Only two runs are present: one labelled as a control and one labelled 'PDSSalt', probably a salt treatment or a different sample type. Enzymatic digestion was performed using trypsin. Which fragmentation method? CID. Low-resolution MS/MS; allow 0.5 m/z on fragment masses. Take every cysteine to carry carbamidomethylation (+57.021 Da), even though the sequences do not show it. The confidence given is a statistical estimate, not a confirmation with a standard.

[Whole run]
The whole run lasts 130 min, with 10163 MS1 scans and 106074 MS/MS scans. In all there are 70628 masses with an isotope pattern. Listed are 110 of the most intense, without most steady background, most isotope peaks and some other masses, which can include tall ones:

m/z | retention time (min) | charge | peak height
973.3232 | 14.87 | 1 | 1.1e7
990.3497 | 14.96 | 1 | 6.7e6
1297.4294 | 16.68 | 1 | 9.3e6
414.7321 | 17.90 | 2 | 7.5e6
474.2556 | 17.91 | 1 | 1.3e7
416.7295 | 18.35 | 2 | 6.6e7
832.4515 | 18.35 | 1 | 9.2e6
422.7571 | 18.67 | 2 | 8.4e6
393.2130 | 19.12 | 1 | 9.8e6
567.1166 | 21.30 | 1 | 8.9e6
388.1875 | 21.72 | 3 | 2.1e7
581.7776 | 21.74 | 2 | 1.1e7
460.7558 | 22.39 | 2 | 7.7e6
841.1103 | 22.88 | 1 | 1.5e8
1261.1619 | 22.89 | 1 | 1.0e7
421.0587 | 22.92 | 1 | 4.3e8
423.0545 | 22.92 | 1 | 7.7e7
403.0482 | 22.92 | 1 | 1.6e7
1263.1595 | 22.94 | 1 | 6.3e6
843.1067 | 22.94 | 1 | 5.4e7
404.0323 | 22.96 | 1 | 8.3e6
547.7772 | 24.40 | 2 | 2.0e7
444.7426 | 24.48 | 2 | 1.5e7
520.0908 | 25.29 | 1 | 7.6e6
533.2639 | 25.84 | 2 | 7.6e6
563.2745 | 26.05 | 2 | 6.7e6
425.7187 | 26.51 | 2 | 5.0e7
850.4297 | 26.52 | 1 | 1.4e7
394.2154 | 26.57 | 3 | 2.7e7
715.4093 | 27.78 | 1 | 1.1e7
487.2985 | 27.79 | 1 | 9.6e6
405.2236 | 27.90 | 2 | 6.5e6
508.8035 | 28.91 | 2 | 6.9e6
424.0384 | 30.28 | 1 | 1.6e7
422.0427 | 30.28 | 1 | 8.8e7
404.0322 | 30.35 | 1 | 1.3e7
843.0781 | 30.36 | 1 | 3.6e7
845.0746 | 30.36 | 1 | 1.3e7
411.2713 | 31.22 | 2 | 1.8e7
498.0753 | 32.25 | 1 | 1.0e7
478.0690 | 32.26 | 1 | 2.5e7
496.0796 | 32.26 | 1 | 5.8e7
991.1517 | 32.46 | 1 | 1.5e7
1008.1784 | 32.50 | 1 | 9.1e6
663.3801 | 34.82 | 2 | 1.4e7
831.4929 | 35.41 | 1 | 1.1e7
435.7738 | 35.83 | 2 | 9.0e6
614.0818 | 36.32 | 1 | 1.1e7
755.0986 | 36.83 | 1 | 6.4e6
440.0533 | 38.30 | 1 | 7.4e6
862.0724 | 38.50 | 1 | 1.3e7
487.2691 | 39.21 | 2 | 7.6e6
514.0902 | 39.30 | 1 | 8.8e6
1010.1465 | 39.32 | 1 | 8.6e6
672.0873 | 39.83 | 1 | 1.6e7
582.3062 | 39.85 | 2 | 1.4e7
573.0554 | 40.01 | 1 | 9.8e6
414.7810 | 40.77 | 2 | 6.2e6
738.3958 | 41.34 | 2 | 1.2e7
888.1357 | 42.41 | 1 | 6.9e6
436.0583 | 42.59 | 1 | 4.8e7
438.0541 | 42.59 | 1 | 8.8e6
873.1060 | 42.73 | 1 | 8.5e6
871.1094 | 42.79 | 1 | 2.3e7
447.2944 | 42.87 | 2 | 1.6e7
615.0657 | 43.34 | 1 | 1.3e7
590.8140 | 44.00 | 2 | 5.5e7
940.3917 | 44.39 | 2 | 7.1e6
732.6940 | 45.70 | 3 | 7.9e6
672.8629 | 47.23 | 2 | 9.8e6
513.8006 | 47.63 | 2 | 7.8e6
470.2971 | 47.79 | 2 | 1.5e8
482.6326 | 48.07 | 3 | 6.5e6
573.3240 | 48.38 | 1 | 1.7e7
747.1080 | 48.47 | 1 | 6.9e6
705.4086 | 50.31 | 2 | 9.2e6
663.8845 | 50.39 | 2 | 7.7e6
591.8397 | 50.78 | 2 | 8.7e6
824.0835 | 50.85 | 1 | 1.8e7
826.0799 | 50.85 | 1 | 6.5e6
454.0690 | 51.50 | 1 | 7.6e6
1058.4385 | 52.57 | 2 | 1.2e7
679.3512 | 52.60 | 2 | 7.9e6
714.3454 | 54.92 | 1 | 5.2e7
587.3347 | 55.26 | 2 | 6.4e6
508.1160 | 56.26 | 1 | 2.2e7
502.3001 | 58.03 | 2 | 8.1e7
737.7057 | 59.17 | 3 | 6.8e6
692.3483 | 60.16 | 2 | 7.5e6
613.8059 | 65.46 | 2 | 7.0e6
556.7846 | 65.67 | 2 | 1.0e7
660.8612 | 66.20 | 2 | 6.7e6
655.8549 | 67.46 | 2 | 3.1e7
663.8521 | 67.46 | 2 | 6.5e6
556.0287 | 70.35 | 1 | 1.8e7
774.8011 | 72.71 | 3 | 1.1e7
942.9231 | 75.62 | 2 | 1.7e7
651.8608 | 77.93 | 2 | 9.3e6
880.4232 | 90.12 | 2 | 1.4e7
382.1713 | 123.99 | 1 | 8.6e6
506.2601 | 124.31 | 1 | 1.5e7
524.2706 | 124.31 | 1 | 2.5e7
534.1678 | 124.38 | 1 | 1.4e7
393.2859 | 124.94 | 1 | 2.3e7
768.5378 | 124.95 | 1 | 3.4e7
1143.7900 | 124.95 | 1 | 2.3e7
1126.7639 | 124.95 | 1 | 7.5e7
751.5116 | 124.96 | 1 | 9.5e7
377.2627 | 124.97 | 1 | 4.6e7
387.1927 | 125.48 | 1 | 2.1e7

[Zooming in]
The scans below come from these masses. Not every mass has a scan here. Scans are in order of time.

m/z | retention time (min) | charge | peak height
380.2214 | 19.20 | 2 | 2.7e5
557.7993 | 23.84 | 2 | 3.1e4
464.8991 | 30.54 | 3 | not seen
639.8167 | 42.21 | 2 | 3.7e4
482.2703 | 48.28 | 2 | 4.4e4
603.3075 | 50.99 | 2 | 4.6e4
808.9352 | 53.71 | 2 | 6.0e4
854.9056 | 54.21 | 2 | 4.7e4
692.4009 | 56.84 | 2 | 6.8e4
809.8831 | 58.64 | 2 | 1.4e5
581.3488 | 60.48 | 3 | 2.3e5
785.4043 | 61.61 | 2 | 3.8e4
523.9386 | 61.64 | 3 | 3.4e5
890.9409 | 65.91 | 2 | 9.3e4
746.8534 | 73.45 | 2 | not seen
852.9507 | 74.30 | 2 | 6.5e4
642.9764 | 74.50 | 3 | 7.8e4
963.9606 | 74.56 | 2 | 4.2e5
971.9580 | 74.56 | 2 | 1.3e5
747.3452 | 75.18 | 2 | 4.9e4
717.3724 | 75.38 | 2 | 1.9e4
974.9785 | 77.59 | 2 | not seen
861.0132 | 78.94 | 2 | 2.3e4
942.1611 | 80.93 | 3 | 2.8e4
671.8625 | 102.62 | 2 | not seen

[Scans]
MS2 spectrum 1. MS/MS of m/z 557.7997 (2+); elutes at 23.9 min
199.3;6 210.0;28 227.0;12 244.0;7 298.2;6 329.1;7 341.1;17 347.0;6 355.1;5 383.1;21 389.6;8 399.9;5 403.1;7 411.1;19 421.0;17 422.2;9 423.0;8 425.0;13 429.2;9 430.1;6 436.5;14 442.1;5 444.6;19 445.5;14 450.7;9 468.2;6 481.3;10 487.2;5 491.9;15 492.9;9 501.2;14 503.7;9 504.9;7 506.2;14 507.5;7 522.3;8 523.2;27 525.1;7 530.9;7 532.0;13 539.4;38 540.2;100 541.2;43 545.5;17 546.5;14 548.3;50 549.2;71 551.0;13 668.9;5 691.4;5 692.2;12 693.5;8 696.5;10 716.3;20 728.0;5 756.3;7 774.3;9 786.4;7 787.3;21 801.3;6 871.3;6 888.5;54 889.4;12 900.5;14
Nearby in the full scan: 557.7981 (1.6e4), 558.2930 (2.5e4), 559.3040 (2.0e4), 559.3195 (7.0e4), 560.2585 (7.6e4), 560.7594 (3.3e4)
Possible peptides:
  IISQACTPPK (98%)
Peak labels: 199.3 a2, 227.0 b2 or y2-NH3, 244.0 y2, 341.1 y3, 501.2 y9^2+, 549.2 precursor-H2O^2+, 756.3 b7-H2O, 774.3 b7, 801.3 y7, 888.5 y8, 889.4 y8 iso1

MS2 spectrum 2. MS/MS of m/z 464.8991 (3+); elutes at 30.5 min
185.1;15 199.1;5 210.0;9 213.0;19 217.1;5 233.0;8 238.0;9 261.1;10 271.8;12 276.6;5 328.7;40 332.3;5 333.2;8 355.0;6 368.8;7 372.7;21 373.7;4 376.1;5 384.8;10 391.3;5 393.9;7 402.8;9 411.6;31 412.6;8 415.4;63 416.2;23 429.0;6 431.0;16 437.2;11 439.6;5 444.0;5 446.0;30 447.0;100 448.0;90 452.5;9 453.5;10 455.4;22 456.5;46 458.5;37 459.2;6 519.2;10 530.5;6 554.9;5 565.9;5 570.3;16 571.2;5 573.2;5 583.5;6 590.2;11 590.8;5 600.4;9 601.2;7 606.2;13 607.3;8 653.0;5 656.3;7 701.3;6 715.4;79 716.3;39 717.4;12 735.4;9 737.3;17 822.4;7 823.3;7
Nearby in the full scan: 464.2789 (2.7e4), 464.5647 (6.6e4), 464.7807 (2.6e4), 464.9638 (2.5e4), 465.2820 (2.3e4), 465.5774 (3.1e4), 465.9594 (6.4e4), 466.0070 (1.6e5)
Possible peptides:
  SGKPSISESWADK with an M+1 precursor (99%)
Peak labels: 333.2 y3, 384.8 b8-H2O^2+, 393.9 b8^2+, 402.8 y7-H2O^2+, 411.6 y7^2+, 437.2 b9^2+, 458.5 precursor-H2O^3+, 519.2 y4, 530.5 b10^2+, 565.9 b11^2+, 570.3 b6, 571.2 b6 iso1, 606.2 y5, 653.0 y12^2+, 735.4 y6, 822.4 y7

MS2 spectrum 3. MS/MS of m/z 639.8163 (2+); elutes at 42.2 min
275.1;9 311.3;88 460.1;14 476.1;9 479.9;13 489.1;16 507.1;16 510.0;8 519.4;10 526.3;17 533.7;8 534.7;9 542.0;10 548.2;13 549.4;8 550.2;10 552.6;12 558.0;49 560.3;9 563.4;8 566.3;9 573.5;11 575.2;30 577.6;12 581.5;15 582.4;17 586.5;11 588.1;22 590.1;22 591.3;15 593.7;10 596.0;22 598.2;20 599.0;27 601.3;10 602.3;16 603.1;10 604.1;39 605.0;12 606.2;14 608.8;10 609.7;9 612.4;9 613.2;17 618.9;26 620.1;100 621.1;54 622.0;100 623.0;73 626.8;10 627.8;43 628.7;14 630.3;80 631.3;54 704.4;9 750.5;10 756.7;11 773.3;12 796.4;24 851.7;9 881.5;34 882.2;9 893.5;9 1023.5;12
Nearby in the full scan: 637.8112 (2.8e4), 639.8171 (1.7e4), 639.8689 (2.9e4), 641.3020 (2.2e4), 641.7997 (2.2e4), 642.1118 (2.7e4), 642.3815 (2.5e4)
Possible peptides:
  SPAGGINYVMNR (60%)
  another sequence or form (40%)
Peak labels: 519.4 y4, 630.3 precursor-H2O^2+, 796.4 y6, 1023.5 y9

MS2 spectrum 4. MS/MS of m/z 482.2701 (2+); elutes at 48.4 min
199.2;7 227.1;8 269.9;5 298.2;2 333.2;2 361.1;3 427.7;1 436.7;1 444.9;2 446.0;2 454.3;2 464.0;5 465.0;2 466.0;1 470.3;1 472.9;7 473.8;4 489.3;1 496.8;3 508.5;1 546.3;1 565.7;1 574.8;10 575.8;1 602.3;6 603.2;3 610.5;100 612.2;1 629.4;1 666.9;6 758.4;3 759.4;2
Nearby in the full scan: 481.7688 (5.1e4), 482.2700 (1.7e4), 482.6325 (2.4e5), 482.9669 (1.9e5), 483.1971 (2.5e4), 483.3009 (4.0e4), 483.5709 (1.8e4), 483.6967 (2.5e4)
Possible peptides:
  GFGVIDNIK with an M+1 precursor (50%)
  another sequence or form (50%)
Peak labels: 333.2 a4, 361.1 b4, 472.9 precursor-H2O^2+, 602.3 y5, 758.4 y7

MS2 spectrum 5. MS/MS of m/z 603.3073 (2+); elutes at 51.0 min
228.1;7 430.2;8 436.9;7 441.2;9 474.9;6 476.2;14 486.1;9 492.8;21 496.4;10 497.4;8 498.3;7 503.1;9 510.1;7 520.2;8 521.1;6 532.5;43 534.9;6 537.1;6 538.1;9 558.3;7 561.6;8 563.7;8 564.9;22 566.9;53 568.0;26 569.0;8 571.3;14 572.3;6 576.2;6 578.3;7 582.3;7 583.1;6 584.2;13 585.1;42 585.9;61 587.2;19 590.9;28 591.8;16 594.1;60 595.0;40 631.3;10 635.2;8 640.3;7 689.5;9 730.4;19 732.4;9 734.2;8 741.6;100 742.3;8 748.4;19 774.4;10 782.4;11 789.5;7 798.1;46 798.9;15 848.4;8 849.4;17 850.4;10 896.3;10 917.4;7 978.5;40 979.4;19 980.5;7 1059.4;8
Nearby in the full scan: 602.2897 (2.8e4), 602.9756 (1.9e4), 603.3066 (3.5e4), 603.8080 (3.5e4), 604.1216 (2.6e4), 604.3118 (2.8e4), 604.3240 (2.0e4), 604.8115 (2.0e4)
Possible peptides:
  LNETLDMLEK (99%)
Peak labels: 228.1 b2, 430.2 a4, 441.2 b4-NH3, 520.2 y4, 571.3 b5, 572.3 b5 iso1, 594.1 precursor-H2O^2+, 635.2 y5, 730.4 y6-H2O, 748.4 y6, 789.5 a7, 849.4 y7, 850.4 y7 iso1, 978.5 y8, 979.4 y8 iso1, 1059.4 b9

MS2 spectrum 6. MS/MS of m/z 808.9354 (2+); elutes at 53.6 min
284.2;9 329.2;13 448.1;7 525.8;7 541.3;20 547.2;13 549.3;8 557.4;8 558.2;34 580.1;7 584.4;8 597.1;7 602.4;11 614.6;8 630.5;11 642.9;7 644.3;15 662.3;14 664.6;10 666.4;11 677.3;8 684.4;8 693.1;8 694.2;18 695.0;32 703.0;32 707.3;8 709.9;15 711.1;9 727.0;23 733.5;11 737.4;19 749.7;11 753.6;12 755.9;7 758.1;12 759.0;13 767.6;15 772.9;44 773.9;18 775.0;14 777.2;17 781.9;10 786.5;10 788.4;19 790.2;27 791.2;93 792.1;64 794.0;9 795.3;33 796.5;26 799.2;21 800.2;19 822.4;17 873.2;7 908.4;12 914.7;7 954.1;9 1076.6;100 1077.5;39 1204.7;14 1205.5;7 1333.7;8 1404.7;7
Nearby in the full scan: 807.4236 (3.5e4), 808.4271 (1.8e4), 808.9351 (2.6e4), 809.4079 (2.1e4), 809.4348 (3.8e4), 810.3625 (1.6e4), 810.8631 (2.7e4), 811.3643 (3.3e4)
Possible peptides:
  LVAEQPAIFTGSEVR (99%)
Peak labels: 284.2 b3, 541.3 b5, 547.2 y5, 703.0 y13^2+, 795.3 y7, 822.4 b8, 908.4 y8, 1076.6 y10, 1077.5 y10 iso1, 1204.7 y11, 1205.5 y11 iso1, 1333.7 y12, 1404.7 y13

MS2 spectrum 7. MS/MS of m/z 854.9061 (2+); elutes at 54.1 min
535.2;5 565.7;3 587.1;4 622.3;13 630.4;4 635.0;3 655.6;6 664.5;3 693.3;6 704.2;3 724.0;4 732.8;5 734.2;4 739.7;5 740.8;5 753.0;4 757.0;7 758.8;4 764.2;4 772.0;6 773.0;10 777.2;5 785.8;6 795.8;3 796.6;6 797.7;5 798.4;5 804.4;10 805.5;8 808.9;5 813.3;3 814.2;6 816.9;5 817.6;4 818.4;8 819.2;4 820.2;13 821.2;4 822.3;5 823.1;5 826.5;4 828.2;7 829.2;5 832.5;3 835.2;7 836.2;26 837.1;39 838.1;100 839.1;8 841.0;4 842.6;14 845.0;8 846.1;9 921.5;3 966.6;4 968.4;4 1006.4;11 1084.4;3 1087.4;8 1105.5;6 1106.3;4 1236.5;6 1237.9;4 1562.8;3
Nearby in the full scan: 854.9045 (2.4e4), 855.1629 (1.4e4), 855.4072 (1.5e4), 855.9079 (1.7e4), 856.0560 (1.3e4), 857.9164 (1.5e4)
Possible peptides:
  MVEIMVNQAASCDLK (90%)
Peak labels: 535.2 y4, 622.3 y5, 693.3 y6, 764.2 y7, 846.1 precursor-H2O^2+, 1006.4 y9, 1087.4 b10, 1105.5 y10, 1236.5 y11, 1562.8 b14

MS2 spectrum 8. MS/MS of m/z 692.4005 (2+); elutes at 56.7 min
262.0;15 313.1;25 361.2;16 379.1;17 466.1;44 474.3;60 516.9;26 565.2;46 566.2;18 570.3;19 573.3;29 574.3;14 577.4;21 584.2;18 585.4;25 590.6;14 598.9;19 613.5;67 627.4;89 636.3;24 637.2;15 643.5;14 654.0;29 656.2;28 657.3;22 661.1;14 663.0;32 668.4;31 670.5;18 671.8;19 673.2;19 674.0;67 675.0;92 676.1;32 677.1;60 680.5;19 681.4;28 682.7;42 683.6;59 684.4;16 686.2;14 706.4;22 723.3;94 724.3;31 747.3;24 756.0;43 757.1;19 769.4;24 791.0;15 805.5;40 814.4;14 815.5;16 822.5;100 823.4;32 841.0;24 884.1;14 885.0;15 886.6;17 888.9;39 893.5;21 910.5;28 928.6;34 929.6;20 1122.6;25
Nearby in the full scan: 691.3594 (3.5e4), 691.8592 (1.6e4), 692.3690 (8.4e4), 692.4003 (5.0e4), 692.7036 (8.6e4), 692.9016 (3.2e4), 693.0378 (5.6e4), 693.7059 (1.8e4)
Possible peptides:
  VDQLNQLVIVSR (99%)
Peak labels: 262.0 y2, 361.2 y3, 474.3 y4, 570.3 b5, 573.3 y5, 574.3 y5 iso1, 585.4 y10^2+, 683.6 precursor-H2O^2+, 814.4 y7, 893.5 b8-NH3, 910.5 b8, 928.6 y8, 929.6 y8 iso1, 1122.6 b10

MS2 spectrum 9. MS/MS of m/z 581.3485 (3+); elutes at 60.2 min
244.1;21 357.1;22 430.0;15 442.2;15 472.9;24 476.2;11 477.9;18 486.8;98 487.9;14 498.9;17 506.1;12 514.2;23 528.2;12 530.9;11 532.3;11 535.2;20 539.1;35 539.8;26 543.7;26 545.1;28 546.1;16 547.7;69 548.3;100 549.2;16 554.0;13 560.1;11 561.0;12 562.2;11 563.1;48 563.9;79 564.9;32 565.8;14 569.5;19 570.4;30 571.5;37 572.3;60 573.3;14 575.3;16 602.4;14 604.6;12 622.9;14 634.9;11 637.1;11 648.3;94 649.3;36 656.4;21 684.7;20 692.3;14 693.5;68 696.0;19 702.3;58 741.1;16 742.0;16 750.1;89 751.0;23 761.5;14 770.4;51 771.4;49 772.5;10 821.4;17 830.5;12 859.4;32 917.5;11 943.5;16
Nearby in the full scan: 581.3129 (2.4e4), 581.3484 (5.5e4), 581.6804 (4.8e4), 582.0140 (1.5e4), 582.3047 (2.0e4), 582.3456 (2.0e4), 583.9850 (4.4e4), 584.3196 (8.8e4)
Possible peptides:
  IAHGGVIPNINSVLLPK (50%)
  IAHGGVLPNINSVLLPK (50%)
I/L variants: identical fragment masses.
Peak labels, taking the likeliest candidate: 244.1 y2, 357.1 y3, 442.2 y8^2+, 486.8 b10^2+, 535.2 b6, 543.7 b11^2+ or y16^3+, 547.7 y10^2+, 569.5 y5, 604.6 y11^2+, 637.1 b13^2+, 648.3 b7, 649.3 b7 iso1, 656.4 y6, 693.5 b14^2+, 750.1 b15^2+, 770.4 y7, 859.4 b9

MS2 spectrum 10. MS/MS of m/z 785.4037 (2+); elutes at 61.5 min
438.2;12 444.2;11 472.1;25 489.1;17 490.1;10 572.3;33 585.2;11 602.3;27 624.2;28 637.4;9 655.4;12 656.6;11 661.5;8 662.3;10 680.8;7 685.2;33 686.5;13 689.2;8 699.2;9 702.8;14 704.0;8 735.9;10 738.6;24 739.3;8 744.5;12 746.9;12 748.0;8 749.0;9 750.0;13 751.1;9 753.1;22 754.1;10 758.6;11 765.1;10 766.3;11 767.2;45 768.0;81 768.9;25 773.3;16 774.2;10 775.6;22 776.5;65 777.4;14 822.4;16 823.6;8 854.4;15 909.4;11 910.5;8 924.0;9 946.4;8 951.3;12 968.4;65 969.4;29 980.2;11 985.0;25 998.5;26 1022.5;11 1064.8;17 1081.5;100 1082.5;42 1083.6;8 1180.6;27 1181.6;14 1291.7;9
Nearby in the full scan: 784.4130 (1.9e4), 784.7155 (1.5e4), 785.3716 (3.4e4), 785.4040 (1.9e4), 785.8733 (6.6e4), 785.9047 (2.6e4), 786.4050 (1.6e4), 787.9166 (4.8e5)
Possible peptides:
  FTIADLSHLPNADR (90%)
Peak labels: 572.3 y5, 661.5 b6 or y12^2+, 685.2 y6, 776.5 precursor-H2O^2+, 822.4 y7, 823.6 y7 iso1, 909.4 y8, 998.5 b9, 1022.5 y9

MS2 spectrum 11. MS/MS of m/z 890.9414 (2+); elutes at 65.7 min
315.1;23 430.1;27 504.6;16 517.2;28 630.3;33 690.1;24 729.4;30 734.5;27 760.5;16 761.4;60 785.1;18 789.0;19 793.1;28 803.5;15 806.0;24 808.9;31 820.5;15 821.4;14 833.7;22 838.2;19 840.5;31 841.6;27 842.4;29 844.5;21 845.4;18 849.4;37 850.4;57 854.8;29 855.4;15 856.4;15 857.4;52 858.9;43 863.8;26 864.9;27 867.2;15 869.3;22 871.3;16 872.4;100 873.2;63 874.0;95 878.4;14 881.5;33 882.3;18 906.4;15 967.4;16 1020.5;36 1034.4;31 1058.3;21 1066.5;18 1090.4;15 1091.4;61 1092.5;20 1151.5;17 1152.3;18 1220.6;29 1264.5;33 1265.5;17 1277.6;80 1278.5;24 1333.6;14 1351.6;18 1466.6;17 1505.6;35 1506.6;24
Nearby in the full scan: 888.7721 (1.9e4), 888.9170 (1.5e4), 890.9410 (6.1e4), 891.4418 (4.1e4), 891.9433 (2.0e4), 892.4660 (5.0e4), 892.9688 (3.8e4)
Possible peptides:
  FQDLGEAYQVLSDPAK (99%)
Peak labels: 315.1 y3, 430.1 y4, 517.2 y5, 630.3 y6, 690.1 b6, 729.4 y7, 761.4 b7, 857.4 y8, 881.5 precursor-H2O^2+, 906.4 b8-H2O, 1020.5 y9, 1034.4 b9-H2O, 1091.4 y10, 1092.5 y10 iso1, 1151.5 b10, 1220.6 y11, 1264.5 b11, 1265.5 b11 iso1, 1277.6 y12, 1278.5 y12 iso1, 1333.6 b12-H2O, 1351.6 b12, 1466.6 b13, 1505.6 y14, 1506.6 y14 iso1

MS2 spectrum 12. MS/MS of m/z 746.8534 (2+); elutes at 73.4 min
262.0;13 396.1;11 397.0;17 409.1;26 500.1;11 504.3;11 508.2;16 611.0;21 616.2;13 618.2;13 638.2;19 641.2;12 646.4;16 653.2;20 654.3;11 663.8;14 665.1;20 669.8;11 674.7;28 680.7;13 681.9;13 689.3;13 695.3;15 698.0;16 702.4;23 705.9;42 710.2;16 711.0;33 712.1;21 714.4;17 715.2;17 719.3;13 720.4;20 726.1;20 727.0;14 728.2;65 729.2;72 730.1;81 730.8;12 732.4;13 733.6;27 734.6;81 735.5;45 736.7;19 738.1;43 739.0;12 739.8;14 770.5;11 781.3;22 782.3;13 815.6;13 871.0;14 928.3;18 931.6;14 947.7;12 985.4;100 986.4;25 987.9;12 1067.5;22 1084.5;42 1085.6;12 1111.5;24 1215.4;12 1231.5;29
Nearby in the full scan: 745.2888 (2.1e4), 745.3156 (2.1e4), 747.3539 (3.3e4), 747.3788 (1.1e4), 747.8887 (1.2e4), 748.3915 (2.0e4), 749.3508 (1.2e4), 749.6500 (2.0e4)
Possible peptides:
  FNFVGFYNGWNK (99%)
Peak labels: 262.0 b2, 409.1 b3, 504.3 y4, 508.2 b4, 616.2 y10^2+, 618.2 y5, 695.3 b6-NH3, 738.1 precursor-H2O^2+, 781.3 y6, 782.3 y6 iso1, 928.3 y7, 985.4 y8, 986.4 y8 iso1, 1084.5 y9, 1085.6 y9 iso1, 1215.4 b10-NH3, 1231.5 y10

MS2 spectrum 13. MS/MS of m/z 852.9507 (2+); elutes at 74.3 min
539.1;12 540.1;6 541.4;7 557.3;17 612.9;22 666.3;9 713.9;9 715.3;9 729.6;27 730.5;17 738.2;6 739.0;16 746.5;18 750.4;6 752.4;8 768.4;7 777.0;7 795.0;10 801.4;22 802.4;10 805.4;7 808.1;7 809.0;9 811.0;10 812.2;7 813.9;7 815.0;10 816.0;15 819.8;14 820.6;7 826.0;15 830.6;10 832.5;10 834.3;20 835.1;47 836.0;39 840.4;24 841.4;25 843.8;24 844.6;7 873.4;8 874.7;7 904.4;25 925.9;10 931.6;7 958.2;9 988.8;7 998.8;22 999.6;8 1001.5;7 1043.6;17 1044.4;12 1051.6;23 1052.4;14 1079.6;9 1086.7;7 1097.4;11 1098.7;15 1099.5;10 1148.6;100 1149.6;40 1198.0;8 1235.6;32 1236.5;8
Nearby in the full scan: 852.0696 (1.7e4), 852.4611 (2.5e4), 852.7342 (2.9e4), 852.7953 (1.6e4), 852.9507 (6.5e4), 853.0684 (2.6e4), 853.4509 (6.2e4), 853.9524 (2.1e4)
Possible peptides:
  VEQLSPFPYDLIQR (90%)
Peak labels: 539.1 b5-H2O, 557.3 b5, 739.0 y12^2+, 801.4 b7, 802.4 b7 iso1, 843.8 precursor-H2O^2+, 904.4 y7, 1043.6 b9-H2O, 1044.4 b9-H2O iso1, 1051.6 y8, 1052.4 y8 iso1, 1148.6 y9, 1149.6 y9 iso1, 1235.6 y10, 1236.5 y10 iso1

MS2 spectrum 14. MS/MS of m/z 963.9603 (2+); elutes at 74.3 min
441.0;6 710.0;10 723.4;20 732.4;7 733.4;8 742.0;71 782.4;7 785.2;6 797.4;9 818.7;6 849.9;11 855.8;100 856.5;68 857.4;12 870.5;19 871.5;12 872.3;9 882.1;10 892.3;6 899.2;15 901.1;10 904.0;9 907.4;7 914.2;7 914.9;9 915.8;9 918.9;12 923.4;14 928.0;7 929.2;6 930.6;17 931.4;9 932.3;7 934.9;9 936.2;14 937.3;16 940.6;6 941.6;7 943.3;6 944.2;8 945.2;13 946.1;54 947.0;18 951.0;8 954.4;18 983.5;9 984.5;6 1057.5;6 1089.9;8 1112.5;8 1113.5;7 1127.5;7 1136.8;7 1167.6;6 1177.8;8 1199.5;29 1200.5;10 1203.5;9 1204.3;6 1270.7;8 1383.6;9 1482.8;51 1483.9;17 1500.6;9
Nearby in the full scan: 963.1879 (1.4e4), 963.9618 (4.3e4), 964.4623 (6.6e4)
Possible peptides:
  ESPMPDASELFTNVYVK (99%)
Peak labels: 723.4 y6, 742.0 y13^2+, 797.4 b8-H2O, 855.8 y15^2+, 870.5 y7, 871.5 y7 iso1, 944.2 b9, 983.5 y8, 984.5 y8 iso1, 1057.5 b10, 1112.5 y9, 1113.5 y9 iso1, 1199.5 y10, 1200.5 y10 iso1, 1270.7 y11, 1482.8 y13, 1483.9 y13 iso1, 1500.6 b14-H2O

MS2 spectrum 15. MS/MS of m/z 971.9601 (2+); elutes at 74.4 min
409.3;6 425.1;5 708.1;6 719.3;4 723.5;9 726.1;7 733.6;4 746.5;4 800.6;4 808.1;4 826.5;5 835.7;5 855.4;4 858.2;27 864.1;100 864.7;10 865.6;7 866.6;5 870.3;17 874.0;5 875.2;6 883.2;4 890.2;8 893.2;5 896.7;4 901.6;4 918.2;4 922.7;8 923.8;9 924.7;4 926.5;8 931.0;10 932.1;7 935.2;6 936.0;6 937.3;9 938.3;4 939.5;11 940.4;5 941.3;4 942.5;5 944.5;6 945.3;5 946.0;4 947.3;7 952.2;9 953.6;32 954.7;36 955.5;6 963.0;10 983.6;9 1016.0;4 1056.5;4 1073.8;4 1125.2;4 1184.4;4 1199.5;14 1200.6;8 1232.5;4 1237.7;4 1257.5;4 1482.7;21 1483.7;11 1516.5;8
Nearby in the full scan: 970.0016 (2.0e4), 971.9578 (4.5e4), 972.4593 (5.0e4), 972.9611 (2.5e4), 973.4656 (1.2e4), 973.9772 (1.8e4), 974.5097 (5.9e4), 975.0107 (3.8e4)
Relative to scan 14, this peptide measures about 16.00 Da heavier. Shared peaks include that scan's y6, y7, y8, y10 and y13. Shifted by that mass, divided by the ion's charge: that scan's y15^2+ to 864.1.
Possible peptides:
  ESPM[+15.9949]PDASELFTNVYVK (90%)
Peak labels: 409.3 y3, 723.5 y6, 726.1 b7-H2O, 864.1 y15^2+, 870.3 y7, 963.0 precursor-H2O^2+, 983.6 y8, 1199.5 y10, 1200.6 y10 iso1, 1482.7 y13, 1483.7 y13 iso1, 1516.5 b14-H2O

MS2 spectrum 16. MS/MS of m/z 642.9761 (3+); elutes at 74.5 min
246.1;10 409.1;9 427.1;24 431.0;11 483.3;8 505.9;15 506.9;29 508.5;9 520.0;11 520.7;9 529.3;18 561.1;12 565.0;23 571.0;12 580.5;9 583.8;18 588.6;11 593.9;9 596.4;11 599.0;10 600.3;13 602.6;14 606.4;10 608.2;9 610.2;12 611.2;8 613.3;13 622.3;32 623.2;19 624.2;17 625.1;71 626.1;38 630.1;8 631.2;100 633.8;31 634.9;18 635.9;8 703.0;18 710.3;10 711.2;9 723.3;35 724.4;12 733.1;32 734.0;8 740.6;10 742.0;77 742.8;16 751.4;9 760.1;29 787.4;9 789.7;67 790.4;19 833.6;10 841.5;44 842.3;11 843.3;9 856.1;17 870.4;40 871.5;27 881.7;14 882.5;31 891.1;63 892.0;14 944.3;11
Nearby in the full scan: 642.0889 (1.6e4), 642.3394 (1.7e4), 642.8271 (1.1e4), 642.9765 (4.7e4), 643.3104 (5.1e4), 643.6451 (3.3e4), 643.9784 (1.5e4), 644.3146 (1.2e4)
Same neutral mass as scan 14, at another charge and at about the same time. The peaks in common include scan 14's b9, y6, y7, y13^2+ and y15^2+.
Possible peptides:
  ESPMPDASELFTNVYVK (99%)
Peak labels: 246.1 y2, 409.1 y3, 427.1 b4-H2O, 508.5 y4, 529.3 b10^2+, 600.3 y10^2+, 622.3 y5, 710.3 b13^2+ or b7-H2O, 723.3 y6, 724.4 y6 iso1, 742.0 y13^2+, 760.1 b14^2+, 841.5 b15^2+, 856.1 y15^2+, 870.4 y7, 871.5 y7 iso1, 891.1 b16^2+, 944.3 b9

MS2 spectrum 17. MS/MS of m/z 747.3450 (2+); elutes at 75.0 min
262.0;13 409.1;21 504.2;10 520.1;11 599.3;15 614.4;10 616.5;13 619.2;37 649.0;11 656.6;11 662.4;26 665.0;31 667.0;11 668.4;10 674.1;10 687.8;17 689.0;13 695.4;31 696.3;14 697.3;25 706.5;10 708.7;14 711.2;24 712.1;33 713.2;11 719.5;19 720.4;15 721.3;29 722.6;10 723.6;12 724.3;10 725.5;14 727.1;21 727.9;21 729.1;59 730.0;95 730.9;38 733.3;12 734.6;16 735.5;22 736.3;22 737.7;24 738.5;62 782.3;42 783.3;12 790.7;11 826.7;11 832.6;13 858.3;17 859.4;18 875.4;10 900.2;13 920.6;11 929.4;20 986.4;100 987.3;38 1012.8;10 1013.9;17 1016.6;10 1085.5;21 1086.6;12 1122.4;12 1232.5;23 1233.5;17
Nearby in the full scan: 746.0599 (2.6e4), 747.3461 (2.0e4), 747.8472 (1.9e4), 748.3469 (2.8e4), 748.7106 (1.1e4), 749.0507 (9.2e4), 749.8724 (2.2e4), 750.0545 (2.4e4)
Against scan 12, this peptide measures about 0.98 Da heavier. The peaks in common include that scan's b2, b3 and y4.
Possible peptides:
  FNFVGFYN[+0.9840]GWNK (99%)
Peak labels: 262.0 b2, 409.1 b3, 504.2 y4, 619.2 y5, 712.1 b6, 713.2 b6 iso1, 738.5 precursor-H2O^2+, 782.3 y6, 783.3 y6 iso1, 858.3 b7-NH3, 875.4 b7, 929.4 y7, 986.4 y8, 987.3 y8 iso1, 1085.5 y9, 1086.6 y9 iso1, 1232.5 y10

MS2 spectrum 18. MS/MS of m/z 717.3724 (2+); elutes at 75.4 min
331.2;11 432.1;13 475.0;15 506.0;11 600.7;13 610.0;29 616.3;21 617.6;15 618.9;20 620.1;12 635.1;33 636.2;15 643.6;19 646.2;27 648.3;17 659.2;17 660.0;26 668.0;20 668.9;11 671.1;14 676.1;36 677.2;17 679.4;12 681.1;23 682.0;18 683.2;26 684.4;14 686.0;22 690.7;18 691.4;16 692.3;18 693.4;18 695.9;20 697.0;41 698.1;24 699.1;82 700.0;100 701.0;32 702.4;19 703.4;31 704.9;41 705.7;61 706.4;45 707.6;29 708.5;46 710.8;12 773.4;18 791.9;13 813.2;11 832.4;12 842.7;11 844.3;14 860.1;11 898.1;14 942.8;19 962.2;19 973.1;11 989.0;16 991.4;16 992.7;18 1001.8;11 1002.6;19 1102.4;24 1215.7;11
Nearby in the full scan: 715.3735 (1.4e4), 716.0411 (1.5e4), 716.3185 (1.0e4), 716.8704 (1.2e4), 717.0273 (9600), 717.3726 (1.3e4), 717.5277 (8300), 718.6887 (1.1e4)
Possible peptides:
  DVVQSMEEAIIAK with an M+1 precursor (45%)
  another sequence or form (55%)
Peak labels: 331.2 y3, 610.0 y11^2+, 773.4 y7, 991.4 y9, 1102.4 b10, 1215.7 b11

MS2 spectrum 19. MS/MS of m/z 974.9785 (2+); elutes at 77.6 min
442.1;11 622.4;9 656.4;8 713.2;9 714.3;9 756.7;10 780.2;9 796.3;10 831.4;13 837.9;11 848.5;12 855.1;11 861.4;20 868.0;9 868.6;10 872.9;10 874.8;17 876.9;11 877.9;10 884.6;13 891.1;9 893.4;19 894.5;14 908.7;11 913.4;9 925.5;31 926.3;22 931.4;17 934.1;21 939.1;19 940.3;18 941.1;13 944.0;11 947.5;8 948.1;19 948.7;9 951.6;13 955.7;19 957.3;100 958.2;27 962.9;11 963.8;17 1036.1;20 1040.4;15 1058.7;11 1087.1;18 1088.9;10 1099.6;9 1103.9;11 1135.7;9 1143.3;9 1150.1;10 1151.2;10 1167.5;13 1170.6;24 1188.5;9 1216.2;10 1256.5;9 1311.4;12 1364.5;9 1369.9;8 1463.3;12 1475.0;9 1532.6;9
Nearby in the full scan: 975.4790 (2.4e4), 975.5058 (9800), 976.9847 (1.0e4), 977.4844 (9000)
Possible peptides:
  EAYLSESEFQTVFGITK (90%)
Peak labels: 780.2 b7, 893.4 y8, 894.5 y8 iso1, 1040.4 y9, 1167.5 b10-NH3, 1256.5 y11

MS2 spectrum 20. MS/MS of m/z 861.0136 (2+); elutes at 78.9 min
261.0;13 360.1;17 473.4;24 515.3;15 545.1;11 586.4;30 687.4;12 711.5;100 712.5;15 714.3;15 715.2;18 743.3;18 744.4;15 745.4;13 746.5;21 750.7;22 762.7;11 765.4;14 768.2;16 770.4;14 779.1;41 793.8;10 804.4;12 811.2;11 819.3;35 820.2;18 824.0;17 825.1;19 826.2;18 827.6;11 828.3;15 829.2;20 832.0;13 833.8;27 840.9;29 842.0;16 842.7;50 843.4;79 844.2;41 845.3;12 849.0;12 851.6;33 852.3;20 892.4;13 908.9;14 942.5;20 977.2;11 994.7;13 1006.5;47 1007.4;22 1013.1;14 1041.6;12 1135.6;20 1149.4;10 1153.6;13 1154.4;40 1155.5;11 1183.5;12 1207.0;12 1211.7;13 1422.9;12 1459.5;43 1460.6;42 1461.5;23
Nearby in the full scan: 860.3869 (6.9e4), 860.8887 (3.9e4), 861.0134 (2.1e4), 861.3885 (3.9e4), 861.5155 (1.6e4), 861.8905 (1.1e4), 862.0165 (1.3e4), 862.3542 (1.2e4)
Possible peptides:
  EGIPIGIVTAIAAPASIK (99%)
Peak labels: 515.3 y5, 586.4 y6, 711.5 y15^2+, 770.4 y8, 779.1 b8, 851.6 precursor-H2O^2+, 942.5 y10, 1041.6 y11, 1135.6 b12, 1154.4 y12, 1155.5 y12 iso1, 1211.7 y13

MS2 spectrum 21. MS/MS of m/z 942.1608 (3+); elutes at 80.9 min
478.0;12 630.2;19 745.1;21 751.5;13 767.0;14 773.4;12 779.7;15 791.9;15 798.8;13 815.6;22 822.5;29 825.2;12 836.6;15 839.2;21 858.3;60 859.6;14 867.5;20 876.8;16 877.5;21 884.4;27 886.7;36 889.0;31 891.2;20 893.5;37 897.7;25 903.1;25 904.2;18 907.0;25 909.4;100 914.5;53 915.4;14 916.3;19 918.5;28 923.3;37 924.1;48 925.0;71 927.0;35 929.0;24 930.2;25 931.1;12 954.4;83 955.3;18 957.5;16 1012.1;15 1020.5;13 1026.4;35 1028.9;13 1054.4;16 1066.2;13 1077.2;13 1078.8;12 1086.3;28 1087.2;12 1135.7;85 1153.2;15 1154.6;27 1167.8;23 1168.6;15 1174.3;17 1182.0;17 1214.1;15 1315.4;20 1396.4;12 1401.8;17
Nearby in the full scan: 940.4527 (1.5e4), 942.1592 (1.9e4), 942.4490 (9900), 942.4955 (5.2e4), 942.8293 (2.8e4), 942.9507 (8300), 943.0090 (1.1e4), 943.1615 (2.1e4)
Possible peptides:
  VPSDGVVNYVAGDLFHTVPPAQAVMLK (90%)
Peak labels: 478.0 y9^2+, 886.7 b17^2+, 909.4 y26^3+, 927.0 b18-H2O^2+, 954.4 y9, 955.3 y9 iso1, 1028.9 y19^2+, 1086.3 y20^2+, 1135.7 y21^2+, 1154.6 y11, 1214.1 y23^2+

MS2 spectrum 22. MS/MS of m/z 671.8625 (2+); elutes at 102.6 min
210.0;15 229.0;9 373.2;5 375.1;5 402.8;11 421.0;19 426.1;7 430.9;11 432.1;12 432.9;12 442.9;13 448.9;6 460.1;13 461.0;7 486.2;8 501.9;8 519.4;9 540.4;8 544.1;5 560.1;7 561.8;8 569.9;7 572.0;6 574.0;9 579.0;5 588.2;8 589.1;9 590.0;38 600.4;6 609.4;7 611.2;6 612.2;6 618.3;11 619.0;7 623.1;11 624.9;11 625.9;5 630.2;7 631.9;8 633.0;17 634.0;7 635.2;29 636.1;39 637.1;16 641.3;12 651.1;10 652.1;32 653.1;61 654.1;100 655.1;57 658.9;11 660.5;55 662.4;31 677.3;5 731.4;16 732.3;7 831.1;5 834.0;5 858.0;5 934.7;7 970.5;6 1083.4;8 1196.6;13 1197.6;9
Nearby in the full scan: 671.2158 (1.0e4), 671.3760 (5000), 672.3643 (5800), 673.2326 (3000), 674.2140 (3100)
Possible peptides:
  [-17.0265]-QGISGWMNLLLK (90%)
Peak labels: 373.2 y3, 426.1 b5, 486.2 y4, 600.4 y5, 612.2 b6, 662.4 precursor-H2O^2+, 731.4 y6, 732.3 y6 iso1, 970.5 b9, 1083.4 b10, 1196.6 b11, 1197.6 b11 iso1

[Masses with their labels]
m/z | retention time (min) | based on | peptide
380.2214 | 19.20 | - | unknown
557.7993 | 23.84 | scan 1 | IISQACTPPK
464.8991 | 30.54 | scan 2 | SGKPSISESWADK with an M+1 precursor
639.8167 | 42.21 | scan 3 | SPAGGINYVMNR (uncertain)
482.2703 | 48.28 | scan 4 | GFGVIDNIK with an M+1 precursor (only a guess)
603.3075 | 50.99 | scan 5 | LNETLDMLEK
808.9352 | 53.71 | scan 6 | LVAEQPAIFTGSEVR
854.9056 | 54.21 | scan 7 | MVEIMVNQAASCDLK
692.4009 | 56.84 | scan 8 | VDQLNQLVIVSR
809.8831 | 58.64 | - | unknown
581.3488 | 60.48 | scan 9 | IAHGGVIPNINSVLLPK (I or L uncertain)
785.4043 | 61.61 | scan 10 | FTIADLSHLPNADR
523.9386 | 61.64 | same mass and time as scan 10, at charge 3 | FTIADLSHLPNADR
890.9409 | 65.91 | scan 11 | FQDLGEAYQVLSDPAK
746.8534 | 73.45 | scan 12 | FNFVGFYNGWNK
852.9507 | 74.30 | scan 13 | VEQLSPFPYDLIQR
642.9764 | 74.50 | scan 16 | ESPMPDASELFTNVYVK
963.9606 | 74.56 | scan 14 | ESPMPDASELFTNVYVK
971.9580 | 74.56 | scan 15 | ESPM[+15.9949]PDASELFTNVYVK
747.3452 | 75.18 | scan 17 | FNFVGFYN[+0.9840]GWNK
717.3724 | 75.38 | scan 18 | DVVQSMEEAIIAK with an M+1 precursor (only a guess)
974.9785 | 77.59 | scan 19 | EAYLSESEFQTVFGITK
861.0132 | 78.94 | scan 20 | EGIPIGIVTAIAAPASIK
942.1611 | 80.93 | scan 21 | VPSDGVVNYVAGDLFHTVPPAQAVMLK
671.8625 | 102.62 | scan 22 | [-17.0265]-QGISGWMNLLLK